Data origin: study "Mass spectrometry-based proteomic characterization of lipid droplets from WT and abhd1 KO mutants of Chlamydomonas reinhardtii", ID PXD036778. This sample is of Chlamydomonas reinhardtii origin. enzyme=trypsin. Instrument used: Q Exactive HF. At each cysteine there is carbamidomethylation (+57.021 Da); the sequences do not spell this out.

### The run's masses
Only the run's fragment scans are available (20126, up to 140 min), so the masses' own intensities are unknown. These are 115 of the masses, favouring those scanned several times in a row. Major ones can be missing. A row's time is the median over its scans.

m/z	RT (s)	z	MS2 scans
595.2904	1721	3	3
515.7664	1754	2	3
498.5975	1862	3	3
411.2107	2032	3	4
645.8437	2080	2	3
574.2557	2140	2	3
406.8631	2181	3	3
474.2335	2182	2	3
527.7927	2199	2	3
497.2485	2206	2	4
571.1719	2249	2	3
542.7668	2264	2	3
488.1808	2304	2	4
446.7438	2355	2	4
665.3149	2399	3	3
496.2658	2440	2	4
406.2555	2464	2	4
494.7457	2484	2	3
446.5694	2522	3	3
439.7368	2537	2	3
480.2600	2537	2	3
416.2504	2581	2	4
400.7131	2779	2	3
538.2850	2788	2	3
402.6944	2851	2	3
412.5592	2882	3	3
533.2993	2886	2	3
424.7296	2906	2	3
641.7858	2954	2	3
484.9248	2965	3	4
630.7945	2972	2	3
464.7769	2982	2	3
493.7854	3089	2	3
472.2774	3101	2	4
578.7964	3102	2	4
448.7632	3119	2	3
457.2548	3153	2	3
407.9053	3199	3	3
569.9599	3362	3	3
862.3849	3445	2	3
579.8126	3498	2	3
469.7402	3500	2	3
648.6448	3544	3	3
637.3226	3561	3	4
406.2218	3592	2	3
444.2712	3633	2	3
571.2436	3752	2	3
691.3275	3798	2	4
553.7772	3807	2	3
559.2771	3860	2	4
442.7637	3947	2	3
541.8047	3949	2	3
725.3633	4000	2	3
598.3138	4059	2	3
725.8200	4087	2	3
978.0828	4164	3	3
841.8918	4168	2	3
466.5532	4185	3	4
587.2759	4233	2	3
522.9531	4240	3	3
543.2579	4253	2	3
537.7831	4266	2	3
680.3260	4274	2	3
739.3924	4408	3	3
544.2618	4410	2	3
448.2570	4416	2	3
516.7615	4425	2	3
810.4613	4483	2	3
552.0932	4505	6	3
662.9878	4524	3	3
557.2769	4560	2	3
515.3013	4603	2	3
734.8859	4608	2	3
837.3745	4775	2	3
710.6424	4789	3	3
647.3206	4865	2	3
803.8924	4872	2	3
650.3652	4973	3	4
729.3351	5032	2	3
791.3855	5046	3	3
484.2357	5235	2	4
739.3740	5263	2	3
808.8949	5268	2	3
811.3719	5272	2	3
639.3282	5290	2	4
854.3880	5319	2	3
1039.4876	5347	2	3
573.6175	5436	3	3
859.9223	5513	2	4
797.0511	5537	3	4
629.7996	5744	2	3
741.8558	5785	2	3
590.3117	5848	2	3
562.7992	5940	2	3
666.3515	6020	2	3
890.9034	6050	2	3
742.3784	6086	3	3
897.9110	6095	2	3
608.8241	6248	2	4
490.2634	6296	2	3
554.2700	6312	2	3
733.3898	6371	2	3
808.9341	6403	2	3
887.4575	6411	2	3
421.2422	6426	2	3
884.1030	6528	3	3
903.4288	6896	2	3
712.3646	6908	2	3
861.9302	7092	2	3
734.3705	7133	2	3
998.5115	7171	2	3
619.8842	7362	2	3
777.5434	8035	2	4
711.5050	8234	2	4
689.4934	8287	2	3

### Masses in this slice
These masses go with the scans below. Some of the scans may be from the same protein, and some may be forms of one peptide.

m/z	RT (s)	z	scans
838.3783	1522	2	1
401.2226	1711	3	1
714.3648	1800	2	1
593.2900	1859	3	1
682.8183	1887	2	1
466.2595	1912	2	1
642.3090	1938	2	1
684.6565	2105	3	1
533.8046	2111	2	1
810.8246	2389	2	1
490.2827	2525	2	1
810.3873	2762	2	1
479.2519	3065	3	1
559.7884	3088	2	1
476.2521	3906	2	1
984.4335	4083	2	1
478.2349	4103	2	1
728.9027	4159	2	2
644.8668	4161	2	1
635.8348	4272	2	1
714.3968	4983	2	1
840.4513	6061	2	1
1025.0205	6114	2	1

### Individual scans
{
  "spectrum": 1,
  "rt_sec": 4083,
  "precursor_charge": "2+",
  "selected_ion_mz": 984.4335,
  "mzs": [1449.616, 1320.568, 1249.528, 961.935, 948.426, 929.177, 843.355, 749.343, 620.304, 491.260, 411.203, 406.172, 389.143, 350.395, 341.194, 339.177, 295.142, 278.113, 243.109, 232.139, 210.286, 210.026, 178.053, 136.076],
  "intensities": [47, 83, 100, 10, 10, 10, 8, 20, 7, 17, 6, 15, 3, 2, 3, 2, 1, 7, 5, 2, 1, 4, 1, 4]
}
Candidate sequences:
#1 YNQLEAGEDAQEETGWK	0.99
Peak annotations:
y4+	491.260
y5+	620.304
y6+	749.343
y11+	1249.528
y12+	1320.568
y13+	1449.616
b2+	278.113
b3+	406.172
b3-NH3+	389.143
int NQ	243.109
imm. Y	136.076

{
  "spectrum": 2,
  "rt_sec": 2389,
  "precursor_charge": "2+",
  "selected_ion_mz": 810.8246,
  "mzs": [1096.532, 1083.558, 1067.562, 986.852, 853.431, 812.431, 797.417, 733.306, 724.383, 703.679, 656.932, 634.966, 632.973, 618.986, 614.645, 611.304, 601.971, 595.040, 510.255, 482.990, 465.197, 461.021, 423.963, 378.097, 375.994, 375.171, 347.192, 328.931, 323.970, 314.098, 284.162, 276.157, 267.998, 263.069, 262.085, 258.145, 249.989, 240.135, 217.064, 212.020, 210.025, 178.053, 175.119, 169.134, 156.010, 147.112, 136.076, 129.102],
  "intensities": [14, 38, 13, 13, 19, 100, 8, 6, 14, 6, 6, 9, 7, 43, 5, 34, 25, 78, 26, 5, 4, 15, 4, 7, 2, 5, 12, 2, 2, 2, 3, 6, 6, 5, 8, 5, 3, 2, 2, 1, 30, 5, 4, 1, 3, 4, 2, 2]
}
Candidate sequences:
#1 M[+15.9949]DDM[+15.9949]NEELTYAEK	0.99
Peak annotations:
y1+	147.112
y2+	276.157
y3+	347.192
y4+	510.255
y5+	611.304
y6+	724.383
y7+	853.431
b2+	263.069
b3+	378.097
y1-H2O+	129.102
y2-H2O+	258.145
b3-CH4SO+	314.098
int TYAE	465.197
imm. Y	136.076

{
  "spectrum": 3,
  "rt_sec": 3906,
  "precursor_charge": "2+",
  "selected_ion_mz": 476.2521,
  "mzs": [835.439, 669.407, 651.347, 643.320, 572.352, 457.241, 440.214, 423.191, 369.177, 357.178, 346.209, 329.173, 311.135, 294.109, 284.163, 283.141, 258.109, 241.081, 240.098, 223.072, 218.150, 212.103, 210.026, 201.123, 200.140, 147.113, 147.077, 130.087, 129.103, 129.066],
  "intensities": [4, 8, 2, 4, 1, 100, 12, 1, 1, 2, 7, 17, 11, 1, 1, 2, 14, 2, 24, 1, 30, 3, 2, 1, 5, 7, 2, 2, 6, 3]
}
Candidate sequences: not identified

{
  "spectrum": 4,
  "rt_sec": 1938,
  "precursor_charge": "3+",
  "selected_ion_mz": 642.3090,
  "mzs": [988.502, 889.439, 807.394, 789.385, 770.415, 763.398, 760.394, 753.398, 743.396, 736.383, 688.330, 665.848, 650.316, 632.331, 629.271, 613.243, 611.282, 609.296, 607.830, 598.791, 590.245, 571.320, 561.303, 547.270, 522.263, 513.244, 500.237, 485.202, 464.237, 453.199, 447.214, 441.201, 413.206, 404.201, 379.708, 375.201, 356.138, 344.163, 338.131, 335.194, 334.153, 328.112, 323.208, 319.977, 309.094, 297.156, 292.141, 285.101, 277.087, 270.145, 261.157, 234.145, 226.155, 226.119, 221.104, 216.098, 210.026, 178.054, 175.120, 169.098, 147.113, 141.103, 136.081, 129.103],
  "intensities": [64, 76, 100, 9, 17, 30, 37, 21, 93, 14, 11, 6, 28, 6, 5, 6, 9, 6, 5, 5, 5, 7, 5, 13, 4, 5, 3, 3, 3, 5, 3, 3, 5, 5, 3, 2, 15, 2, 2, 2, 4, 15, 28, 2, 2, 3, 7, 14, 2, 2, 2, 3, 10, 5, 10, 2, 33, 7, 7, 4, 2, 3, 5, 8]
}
Candidate sequences:
#1 M[+15.9949]HAPPKPDDIPVM[+15.9949]ETSK	0.99
Peak annotations:
y1+	147.113
y2+	234.145
y3+	335.194
y4+	464.237
y5+	611.282
y7+	807.394
y7++	404.201
y16++	889.439
b2+	285.101
b3+	356.138
b4+	453.199
y1-H2O+	129.103
y4-NH3+	447.214
y5-CH4SO+	547.270
y7-CH4SO+	743.396
y7-H2O+	789.385
b2-CH4SO+	221.104
b3-CH4SO+	292.141
b3-H2O+	338.131
int PPK	323.208
int PDD	328.112
int PVM[+15.9949]	344.163
int PDDI	441.201
int PPKPDD	650.316

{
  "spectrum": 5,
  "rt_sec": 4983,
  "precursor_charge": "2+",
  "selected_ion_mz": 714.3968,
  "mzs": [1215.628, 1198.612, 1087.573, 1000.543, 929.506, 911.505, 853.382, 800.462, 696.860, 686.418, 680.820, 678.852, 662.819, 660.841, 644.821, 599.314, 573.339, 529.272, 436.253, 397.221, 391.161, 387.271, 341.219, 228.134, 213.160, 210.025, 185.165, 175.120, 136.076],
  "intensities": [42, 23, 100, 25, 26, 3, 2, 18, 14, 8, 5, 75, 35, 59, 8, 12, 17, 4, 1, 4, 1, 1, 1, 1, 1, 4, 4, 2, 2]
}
Candidate sequences:
#1 IVQSAENLGEVLR	0.99
Peak annotations:
y1+	175.120
y3+	387.271
y5+	573.339
y6+	686.418
y7+	800.462
y8+	929.506
y9+	1000.543
y10+	1087.573
y11+	1215.628
b2+	213.160
b3+	341.219
y8-H2O+	911.505
y11-NH3+	1198.612
y11-H2O++	599.314
a2+	185.165
int VQ	228.134

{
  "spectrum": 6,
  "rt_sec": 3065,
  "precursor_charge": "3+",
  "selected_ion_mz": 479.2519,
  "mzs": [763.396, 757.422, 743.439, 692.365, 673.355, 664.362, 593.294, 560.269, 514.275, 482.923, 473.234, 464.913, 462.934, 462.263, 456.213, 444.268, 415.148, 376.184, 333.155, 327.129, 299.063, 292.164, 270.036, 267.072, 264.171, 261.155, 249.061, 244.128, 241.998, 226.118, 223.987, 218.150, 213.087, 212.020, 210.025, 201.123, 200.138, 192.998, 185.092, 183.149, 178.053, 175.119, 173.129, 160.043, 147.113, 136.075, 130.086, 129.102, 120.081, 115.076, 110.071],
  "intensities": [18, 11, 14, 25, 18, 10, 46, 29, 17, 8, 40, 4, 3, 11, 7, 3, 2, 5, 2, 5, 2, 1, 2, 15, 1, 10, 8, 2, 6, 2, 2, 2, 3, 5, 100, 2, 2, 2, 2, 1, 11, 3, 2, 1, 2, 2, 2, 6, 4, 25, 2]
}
Candidate sequences:
#1 KYSVDVALSPDNK	0.99
Peak annotations:
y1+	147.113
y2+	261.155
y3+	376.184
y4+	473.234
y5+	560.269
y6+	673.355
b2+	292.164
b5+	593.294
b6+	692.365
b7+	763.396
y1-H2O+	129.102
y1-NH3+	130.086
y2-NH3+	244.128
y4-NH3+	456.213
a2+	264.171
int LS-CO	173.129
int SP	185.092
int LS	201.123
int PD	213.087
int PDN	327.129
imm. Y	136.075

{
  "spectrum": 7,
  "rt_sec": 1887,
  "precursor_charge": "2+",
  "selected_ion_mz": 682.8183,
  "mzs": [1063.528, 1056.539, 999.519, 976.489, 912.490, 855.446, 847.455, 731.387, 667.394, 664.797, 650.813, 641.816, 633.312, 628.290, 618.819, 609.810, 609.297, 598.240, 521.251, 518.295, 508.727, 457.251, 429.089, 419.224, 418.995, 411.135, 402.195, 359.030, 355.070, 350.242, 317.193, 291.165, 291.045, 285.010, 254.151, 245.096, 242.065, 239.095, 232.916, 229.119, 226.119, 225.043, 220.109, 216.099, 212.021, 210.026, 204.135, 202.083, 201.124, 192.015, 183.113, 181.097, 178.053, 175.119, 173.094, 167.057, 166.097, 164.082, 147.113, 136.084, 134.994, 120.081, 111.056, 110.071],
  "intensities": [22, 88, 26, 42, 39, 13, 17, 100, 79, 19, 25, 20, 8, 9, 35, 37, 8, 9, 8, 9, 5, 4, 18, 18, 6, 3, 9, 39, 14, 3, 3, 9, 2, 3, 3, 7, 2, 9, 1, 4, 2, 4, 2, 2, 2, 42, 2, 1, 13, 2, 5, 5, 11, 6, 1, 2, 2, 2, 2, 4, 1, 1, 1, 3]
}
Candidate sequences:
#1 M[+15.9949]PGSGSTPLGM[+15.9949]AAR	0.99
Peak annotations:
y1+	175.119
y3+	317.193
y5+	521.251
y7+	731.387
y10+	976.489
y11+	1063.528
y13++	609.297
b2+	245.096
y5-CH4SO+	457.251
y7-CH4SO+	667.394
y10-CH4SO+	912.490
y11-CH4SO+	999.519
y12-CH4SO+	1056.539
b2-CH4SO+	181.097
int GSG	202.083
Probable second peptide in the scan: EVATNSELVQSGK, 2+, precursor 681.35. Ions: y1+ 147.113, y2+ 204.135, b2+ 229.119, y3+ 291.165, y4+ 419.224, y5+ 518.295, y8+ 847.455

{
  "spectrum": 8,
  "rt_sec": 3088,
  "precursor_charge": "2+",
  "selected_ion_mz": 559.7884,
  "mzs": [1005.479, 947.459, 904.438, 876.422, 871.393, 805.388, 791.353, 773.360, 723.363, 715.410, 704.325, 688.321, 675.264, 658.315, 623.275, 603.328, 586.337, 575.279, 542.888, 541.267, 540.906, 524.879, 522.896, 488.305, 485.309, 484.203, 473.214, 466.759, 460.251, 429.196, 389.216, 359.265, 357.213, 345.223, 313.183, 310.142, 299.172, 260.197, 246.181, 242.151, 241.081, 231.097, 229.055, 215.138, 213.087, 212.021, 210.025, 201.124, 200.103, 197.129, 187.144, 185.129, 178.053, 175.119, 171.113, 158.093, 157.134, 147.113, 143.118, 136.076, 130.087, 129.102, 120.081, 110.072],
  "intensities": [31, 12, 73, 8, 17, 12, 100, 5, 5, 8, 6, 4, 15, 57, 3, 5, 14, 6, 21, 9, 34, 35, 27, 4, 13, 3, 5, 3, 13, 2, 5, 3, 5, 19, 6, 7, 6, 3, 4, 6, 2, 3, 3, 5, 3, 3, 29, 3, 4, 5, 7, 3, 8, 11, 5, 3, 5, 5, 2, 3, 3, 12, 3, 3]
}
Candidate sequences:
#1 ITISEDDGIR	0.99
Peak annotations:
y1+	175.119
y3+	345.223
y4+	460.251
y5+	575.279
y6+	704.325
y7+	791.353
y8+	904.438
y9+	1005.479
b2+	215.138
y1-NH3+	158.093
b2-H2O+	197.129
a2+	187.144

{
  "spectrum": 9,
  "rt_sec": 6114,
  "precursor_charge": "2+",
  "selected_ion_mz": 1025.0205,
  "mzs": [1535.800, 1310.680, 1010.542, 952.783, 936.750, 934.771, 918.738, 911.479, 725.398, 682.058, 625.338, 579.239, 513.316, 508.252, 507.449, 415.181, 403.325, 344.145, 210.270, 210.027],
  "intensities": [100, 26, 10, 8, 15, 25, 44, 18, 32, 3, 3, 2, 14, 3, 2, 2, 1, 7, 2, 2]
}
Candidate sequences:
#1 VDEVAPGAGGSVVWPDAPVAR	0.90
Peak annotations:
y5+	513.316
y7+	725.398
y8+	911.479
y9+	1010.542
y13+	1310.680
y16+	1535.800
b3+	344.145
int DEVA	415.181

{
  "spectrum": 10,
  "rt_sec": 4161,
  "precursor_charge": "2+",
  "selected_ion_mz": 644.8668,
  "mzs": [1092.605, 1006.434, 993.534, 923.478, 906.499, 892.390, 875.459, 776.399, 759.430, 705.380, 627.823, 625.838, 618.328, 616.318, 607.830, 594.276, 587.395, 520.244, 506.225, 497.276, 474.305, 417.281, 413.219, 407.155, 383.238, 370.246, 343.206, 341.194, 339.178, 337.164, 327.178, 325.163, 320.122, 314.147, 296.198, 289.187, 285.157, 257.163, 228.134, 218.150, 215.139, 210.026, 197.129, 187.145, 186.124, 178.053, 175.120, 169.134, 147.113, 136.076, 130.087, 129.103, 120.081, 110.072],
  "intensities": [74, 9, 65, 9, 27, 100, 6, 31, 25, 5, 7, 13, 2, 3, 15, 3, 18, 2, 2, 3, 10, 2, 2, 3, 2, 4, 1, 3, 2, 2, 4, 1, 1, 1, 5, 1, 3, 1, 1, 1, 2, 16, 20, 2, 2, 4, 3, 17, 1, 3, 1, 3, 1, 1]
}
Candidate sequences:
#1 PVVSFGDIGKAAK	0.99
Peak annotations:
y1+	147.113
y2+	218.150
y3+	289.187
y4+	417.281
y5+	474.305
y6+	587.395
y8+	759.430
y9+	906.499
y10+	993.534
y10++	497.276
y11+	1092.605
b2+	197.129
b3+	296.198
y1-H2O+	129.103
y1-NH3+	130.087
a2+	169.134
int GK	186.124
int GKA	257.163
int FGD	320.122
int IGKA	370.246
int SFGD	407.155
imm. F	120.081

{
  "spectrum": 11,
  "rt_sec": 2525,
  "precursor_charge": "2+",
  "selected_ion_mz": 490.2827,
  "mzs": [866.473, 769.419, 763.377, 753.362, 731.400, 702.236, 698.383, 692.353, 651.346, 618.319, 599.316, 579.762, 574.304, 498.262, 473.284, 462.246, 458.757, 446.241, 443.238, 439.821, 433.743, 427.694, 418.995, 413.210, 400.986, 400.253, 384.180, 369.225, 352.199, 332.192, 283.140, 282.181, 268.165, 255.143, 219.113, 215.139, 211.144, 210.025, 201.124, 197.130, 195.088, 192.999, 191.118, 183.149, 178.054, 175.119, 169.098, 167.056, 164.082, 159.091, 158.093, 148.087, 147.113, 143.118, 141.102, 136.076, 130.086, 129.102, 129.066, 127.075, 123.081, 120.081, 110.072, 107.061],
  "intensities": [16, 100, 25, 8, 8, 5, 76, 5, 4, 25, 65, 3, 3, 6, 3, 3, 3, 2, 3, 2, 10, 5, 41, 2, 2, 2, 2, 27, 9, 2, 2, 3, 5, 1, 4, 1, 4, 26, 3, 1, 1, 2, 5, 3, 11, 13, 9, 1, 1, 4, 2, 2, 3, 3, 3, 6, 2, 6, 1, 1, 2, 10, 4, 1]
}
Candidate sequences:
#1 LPAVTEPPR	0.99
Peak annotations:
y1+	175.119
y3+	369.225
y4+	498.262
y5+	599.316
y6+	698.383
y7+	769.419
y8+	866.473
y8++	433.743
b2+	211.144
b3+	282.181
y1-NH3+	158.093
y2-NH3+	255.143
y3-NH3+	352.199
a2+	183.149
int PA-CO	141.102
int PA	169.098
int VT	201.124
int PAV	268.165

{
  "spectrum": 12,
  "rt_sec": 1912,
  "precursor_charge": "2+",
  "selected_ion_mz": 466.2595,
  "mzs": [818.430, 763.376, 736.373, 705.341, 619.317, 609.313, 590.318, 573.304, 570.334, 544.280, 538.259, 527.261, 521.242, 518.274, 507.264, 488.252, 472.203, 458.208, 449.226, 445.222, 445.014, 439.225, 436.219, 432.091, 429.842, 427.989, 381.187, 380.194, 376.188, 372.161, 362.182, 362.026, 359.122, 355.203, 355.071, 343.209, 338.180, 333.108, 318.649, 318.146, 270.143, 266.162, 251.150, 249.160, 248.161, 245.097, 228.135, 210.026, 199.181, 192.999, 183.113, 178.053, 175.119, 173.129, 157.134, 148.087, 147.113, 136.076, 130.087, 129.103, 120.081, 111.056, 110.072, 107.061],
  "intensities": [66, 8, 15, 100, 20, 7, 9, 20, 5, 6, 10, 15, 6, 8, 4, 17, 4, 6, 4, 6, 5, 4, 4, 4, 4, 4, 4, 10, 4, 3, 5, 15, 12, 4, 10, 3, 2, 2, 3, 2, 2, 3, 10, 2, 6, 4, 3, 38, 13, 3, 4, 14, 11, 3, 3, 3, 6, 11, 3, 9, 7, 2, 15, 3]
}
Candidate sequences:
#1 LLDQDVTK	0.98
Peak annotations:
y1+	147.113
y2+	248.161
y5+	590.318
y6+	705.341
y7+	818.430
y1-H2O+	129.103
y1-NH3+	130.087
a2+	199.181
int DQD	359.122
int LDQD	472.203

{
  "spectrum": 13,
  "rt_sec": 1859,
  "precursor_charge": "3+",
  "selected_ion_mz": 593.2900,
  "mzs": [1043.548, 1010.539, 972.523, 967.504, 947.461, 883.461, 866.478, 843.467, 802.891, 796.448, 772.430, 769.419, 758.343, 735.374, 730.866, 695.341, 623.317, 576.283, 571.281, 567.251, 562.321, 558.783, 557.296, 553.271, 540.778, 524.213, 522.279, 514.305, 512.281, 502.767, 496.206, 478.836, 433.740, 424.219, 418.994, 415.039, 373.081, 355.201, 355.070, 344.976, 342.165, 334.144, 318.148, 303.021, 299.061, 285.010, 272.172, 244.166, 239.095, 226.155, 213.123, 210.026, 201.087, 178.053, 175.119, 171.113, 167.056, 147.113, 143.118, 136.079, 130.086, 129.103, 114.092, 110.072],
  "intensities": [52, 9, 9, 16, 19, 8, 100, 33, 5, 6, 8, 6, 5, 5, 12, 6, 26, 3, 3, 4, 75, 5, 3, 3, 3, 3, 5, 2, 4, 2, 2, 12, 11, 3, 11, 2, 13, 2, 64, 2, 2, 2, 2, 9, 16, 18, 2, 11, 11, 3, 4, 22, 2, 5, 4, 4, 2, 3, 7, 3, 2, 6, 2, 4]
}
Candidate sequences:
#1 GLM[+15.9949]AADEAHPPQTAQPK	0.90
Peak annotations:
y1+	147.113
y2+	244.166
y7+	769.419
y8+	866.478
y8++	433.740
y13++	695.341
y14++	730.866
b2+	171.113
b3+	318.148
y1-H2O+	129.103
y1-NH3+	130.086
y2-H2O+	226.155
y3-NH3+	355.201
a2+	143.118
int PPQT	424.219
int PPQTAQ	623.317
imm. H	110.072

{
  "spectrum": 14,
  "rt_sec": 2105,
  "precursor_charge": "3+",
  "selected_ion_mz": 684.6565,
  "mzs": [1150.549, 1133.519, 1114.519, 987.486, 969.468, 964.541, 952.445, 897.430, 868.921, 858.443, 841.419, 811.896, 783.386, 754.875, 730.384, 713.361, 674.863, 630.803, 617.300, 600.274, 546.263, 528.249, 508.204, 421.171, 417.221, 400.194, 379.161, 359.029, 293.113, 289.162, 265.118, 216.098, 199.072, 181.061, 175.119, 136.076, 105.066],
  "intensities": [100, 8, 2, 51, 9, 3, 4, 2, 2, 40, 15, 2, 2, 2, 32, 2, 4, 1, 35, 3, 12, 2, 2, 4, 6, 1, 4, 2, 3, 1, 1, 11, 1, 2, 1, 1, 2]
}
Candidate sequences:
#1 SGGGGGGGGCGGGGGVSSLRISSSK	0.90
Peak annotations:
y9+	964.541
y15++	674.863
y16++	754.875
y17++	783.386
y18++	811.896
y20++	868.921
y21++	897.430

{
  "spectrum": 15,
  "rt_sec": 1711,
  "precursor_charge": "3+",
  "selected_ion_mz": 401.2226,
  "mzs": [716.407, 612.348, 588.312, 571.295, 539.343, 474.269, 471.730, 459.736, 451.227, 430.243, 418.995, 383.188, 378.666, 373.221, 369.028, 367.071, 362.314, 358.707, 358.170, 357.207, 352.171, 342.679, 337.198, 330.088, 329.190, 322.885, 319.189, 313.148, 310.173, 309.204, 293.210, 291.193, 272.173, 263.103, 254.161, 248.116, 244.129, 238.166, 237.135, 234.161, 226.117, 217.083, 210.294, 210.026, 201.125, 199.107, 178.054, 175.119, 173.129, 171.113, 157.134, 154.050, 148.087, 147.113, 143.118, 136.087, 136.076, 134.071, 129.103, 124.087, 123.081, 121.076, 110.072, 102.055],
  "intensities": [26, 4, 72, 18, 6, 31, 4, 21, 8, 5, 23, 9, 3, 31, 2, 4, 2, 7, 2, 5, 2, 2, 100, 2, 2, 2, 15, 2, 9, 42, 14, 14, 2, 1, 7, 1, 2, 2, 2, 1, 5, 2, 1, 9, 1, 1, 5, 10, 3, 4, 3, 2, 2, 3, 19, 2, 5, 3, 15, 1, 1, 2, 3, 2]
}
Candidate sequences:
#1 GLLSDKNTPTR	0.98
Peak annotations:
y1+	175.119
y3+	373.221
y4+	474.269
y5+	588.312
y6+	716.407
y6++	358.707
y8++	459.736
b2+	171.113
y8-NH3++	451.227
a2+	143.118
int LS-CO	173.129
int TP	199.107
int LS	201.125
int DK	244.129
int DKN	358.170

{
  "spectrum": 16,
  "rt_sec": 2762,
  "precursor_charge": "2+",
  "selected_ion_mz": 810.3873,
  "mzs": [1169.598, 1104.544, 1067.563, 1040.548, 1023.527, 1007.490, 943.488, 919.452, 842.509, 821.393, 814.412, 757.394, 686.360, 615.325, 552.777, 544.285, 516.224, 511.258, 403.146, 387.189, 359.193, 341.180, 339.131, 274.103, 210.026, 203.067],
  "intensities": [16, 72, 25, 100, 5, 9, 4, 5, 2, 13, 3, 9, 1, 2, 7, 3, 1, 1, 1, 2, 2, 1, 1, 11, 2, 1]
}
Candidate sequences:
#1 SDALEPSVGNM[+15.9949]TQVR	0.90
Peak annotations:
y7+	821.393
y9+	1007.490
y10+	1104.544
y10++	552.777
b2+	203.067
b3+	274.103
b4+	387.189
b5+	516.224
y7-CH4SO+	757.394
y10-CH4SO+	1040.548
y11-CH4SO+	1169.598
a4+	359.193
int PSVG	341.180

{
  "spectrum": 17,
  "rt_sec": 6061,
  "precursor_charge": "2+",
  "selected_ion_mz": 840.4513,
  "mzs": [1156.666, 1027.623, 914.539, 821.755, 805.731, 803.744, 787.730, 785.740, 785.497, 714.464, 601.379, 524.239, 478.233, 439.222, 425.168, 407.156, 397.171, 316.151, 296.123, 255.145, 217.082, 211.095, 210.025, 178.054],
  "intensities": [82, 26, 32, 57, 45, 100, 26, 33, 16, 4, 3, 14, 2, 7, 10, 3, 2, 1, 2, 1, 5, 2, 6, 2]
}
Candidate sequences:
#1 [-17.0265]-QPSEVELEALRVQAK	0.99
Peak annotations:
y5+	601.379
y6+	714.464
y7+	785.497
y8+	914.539
y9+	1027.623
y10+	1156.666
b3+	296.123
b4+	425.168
b5+	524.239
b4-H2O+	407.156
a4+	397.171
int SEV	316.151

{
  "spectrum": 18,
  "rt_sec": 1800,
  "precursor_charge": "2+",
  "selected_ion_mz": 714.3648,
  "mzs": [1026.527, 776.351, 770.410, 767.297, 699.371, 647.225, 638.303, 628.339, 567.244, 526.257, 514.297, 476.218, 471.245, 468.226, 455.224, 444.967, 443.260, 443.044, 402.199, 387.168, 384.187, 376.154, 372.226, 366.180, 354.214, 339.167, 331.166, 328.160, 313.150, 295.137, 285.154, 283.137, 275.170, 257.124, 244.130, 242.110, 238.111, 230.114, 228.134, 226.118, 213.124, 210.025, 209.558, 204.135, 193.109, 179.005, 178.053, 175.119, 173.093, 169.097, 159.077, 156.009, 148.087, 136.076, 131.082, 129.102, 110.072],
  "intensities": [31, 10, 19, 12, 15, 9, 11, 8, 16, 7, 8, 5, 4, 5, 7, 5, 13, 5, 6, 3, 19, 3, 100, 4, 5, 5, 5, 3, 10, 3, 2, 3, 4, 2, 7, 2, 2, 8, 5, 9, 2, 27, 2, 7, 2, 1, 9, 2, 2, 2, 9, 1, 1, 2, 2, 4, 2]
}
Candidate sequences:
#1 SAATAAANAANAAPAGK	0.99
Peak annotations:
y2+	204.135
y3+	275.170
y4+	372.226
y5+	443.260
y6+	514.297
y7+	628.339
y8+	699.371
y9+	770.410
y12+	1026.527
b2+	159.077
b3+	230.114
b4+	331.166
b5+	402.199
y1-H2O+	129.102
y4-H2O+	354.214
b4-H2O+	313.150
b5-H2O+	384.187
b6-H2O+	455.224
b7-H2O+	526.257
a2+	131.082
int AP	169.097
int AT	173.093
int PAG	226.118
int AAT	244.130
int AAN	257.124
int AAAN	328.160

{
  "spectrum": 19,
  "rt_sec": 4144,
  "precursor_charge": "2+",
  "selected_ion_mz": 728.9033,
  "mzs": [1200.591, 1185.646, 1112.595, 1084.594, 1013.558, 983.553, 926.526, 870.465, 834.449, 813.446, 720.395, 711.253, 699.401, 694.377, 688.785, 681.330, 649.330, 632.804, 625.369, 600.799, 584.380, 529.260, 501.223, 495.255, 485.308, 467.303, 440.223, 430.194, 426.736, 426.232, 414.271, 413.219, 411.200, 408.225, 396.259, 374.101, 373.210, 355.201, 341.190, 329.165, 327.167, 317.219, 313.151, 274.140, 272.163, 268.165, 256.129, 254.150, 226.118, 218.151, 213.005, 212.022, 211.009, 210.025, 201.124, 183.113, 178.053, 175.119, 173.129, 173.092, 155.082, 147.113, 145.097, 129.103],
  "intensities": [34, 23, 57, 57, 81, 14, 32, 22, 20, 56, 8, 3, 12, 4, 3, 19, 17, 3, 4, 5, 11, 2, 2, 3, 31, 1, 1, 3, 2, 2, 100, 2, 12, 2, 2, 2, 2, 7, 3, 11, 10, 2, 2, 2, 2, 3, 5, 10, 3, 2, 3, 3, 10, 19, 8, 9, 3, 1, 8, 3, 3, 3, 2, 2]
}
Candidate sequences:
#1 VTATASINDVAPGIK	0.99
Peak annotations:
y1+	147.113
y3+	317.219
y4+	414.271
y5+	485.308
y6+	584.380
y7+	699.401
y8+	813.446
y9+	926.526
y10+	1013.558
y11+	1084.594
y12+	1185.646
b2+	201.124
b3+	272.163
b4+	373.210
y1-H2O+	129.103
y4-H2O+	396.259
b2-H2O+	183.113
b3-H2O+	254.150
b4-H2O+	355.201
b5-H2O+	426.232
a2+	173.129
prec-NH3++	720.395
int TA-CO	145.097
int PG	155.082
int TA	173.092
int APG	226.118
int TAT-H2O	256.129
int VAP	268.165
int TAT	274.140
int SIND	430.194

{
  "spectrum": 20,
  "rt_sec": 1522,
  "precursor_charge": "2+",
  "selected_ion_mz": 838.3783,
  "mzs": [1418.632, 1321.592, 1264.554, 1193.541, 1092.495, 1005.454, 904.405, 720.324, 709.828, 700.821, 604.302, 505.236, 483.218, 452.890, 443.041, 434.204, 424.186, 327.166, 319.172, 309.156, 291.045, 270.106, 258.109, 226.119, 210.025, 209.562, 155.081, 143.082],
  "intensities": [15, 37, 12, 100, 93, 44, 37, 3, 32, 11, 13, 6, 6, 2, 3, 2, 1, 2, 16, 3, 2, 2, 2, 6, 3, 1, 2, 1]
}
Candidate sequences:
#1 AADPGATSTGQDVADGSR	0.99
Peak annotations:
y3+	319.172
y4+	434.204
y5+	505.236
y6+	604.302
y9+	904.405
y10+	1005.454
y11+	1092.495
y12+	1193.541
y13+	1264.554
y14+	1321.592
y15+	1418.632
y15++	709.828
b2+	143.082
b3+	258.109
b6+	483.218
y15-H2O++	700.821
int PG	155.081
int PGA	226.119
int DPG	270.106
int PGAT	327.166

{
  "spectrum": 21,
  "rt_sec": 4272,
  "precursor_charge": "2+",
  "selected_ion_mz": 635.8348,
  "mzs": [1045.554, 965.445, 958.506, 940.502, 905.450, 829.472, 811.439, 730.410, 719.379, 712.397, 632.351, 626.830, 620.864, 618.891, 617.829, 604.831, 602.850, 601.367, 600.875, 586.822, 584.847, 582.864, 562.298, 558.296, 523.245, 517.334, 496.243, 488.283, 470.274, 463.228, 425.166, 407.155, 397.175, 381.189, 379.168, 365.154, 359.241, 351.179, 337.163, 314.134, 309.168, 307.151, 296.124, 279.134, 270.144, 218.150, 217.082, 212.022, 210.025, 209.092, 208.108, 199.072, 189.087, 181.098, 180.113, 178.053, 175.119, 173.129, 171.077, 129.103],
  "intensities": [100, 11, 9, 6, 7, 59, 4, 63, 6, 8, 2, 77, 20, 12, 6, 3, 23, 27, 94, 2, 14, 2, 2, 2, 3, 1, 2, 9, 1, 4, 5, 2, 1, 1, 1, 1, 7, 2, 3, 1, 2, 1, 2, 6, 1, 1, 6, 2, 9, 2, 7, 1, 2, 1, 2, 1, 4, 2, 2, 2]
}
Candidate sequences:
#1 QPSEVELEALR	0.99
Peak annotations:
y1+	175.119
y3+	359.241
y4+	488.283
y5+	601.367
y6+	730.410
y7+	829.472
y9+	1045.554
y4-H2O+	470.274
y6-H2O+	712.397
b2-H2O+	208.108
b2-NH3+	209.092
b3-NH3+	296.124
b4-NH3+	425.166
prec-H2O++	626.830
int SE-CO	189.087
int SE-H2O	199.072
int SE	217.082
int PSE	314.134

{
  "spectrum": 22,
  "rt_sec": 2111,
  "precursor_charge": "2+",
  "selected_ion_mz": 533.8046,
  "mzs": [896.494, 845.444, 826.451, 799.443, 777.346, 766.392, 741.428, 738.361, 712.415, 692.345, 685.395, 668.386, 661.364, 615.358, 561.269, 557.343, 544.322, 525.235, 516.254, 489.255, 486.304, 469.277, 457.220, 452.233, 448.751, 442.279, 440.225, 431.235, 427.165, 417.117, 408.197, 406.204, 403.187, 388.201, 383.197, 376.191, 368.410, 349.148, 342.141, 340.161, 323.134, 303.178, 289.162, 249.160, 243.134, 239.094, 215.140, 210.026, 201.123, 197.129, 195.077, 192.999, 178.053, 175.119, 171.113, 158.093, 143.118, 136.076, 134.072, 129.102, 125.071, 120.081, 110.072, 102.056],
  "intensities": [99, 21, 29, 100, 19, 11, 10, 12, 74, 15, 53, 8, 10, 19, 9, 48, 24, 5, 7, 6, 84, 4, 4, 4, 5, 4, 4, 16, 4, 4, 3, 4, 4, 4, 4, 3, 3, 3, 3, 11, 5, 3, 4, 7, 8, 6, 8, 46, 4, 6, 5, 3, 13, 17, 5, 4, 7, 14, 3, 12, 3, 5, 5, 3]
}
Candidate sequences:
#1 AVPNQAPTLR	0.99
Peak annotations:
y1+	175.119
y4+	486.304
y5+	557.343
y6+	685.395
y7+	799.443
y8+	896.494
y8++	448.751
b2+	171.113
y1-NH3+	158.093
y4-NH3+	469.277
a2+	143.118
int VP	197.129
int TL	215.140
int PNQ	340.161

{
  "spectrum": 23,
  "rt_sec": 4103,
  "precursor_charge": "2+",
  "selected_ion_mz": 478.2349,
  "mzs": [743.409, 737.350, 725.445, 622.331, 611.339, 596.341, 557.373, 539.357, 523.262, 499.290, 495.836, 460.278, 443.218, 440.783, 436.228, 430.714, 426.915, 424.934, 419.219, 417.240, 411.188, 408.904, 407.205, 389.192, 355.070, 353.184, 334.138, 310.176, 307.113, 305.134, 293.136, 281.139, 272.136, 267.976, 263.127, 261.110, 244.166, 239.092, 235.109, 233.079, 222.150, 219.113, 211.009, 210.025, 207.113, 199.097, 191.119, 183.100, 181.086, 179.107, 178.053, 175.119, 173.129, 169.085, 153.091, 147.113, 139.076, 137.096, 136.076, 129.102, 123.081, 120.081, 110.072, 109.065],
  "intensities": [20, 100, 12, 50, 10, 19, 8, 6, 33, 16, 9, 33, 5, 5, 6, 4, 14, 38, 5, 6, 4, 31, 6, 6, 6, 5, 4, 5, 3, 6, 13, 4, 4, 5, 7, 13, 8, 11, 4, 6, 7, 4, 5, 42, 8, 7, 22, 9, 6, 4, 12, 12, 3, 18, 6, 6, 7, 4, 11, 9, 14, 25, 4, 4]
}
Candidate sequences:
#1 AFDVSFNR	0.98
Peak annotations:
y1+	175.119
y3+	436.228
y4+	523.262
y5+	622.331
y6+	737.350
b2+	219.113
b3+	334.138
y2-NH3+	272.136
a2+	191.119
imm. F	120.081

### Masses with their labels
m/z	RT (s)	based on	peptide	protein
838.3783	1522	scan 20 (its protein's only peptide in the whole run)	AADPGATSTGQDVADGSR	Uncharacterized protein (A0A2K3DG83) (rests on one peptide)
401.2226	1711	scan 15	GLLSDKNTPTR	ER membrane protein complex subunit 1 (A0A2K3E7I4)
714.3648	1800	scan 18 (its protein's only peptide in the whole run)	SAATAAANAANAAPAGK	Class VIII (rests on one peptide)
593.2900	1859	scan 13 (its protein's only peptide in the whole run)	GLM[+15.9949]AADEAHPPQTAQPK	UspA domain-containing protein (A0A2K3DLP2) (rests on one peptide)
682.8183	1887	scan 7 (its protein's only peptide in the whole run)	M[+15.9949]PGSGSTPLGM[+15.9949]AAR	Uncharacterized protein (A0A2K3D8S7) (rests on one peptide)
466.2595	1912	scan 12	LLDQDVTK	CrCDPK1
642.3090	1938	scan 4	M[+15.9949]HAPPKPDDIPVM[+15.9949]ETSK	NAD(P)H dehydrogenase (quinone) (A8I0H0)
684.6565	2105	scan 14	SGGGGGGGGCGGGGGVSSLRISSSK	KRT10 of Homo sapiens (or a close relative), a contaminant
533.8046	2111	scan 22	AVPNQAPTLR	Uncharacterized protein (A0A2K3CV40)
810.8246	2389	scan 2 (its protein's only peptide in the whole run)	M[+15.9949]DDM[+15.9949]NEELTYAEK	t-SNARE coiled-coil homology domain-containing protein (A8I4X5) (rests on one peptide)
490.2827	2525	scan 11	LPAVTEPPR	Uncharacterized protein (A8IKI9)
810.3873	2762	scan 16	SDALEPSVGNM[+15.9949]TQVR	ditrans,polycis-polyprenyl diphosphate synthase [(2E,6E)-farnesyldiphosphate specific] (A0A2K3CNU5)
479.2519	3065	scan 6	KYSVDVALSPDNK	Uncharacterized protein (A8I528)
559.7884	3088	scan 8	ITISEDDGIR	acetyl-CoA C-acyltransferase (A8J6J6)
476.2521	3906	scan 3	not assigned	-
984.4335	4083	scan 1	YNQLEAGEDAQEETGWK	Transmembrane 9 superfamily member (A8IIL1)
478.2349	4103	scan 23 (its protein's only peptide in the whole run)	AFDVSFNR	Cleft lip and palate associated transmembrane protein (A0A2K3DD23) (rests on one peptide)
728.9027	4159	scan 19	VTATASINDVAPGIK	Uncharacterized protein (A8I528)
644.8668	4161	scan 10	PVVSFGDIGKAAK	Uncharacterized protein (A8I528)
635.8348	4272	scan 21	QPSEVELEALR	NAD(P)H dehydrogenase (quinone) (A8I0H0)
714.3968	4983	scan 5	IVQSAENLGEVLR	Transmembrane 9 superfamily member (A8IIL1)
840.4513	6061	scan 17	[-17.0265]-QPSEVELEALRVQAK	NAD(P)H dehydrogenase (quinone) (A8I0H0)
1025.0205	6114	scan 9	VDEVAPGAGGSVVWPDAPVAR	mtA4

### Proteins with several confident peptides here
- Scans 1 and 5: 2 peptides of Transmembrane 9 superfamily member (CHLRE_10g439850v5, A8IIL1). These scans cover residues 66-78 and 309-325 of its 639 residues.
- Scans 4, 17 and 21: 3 peptides of NAD(P)H dehydrogenase (quinone) (CHLRE_10g456000v5, A8I0H0). These scans cover residues 128-144 and 254-268 of its 279 residues.
- Scans 6, 10 and 19: 3 peptides of Uncharacterized protein (CHLRE_05g241950v5, A8I528). These scans cover residues 2-14 and 67-94 of its 276 residues.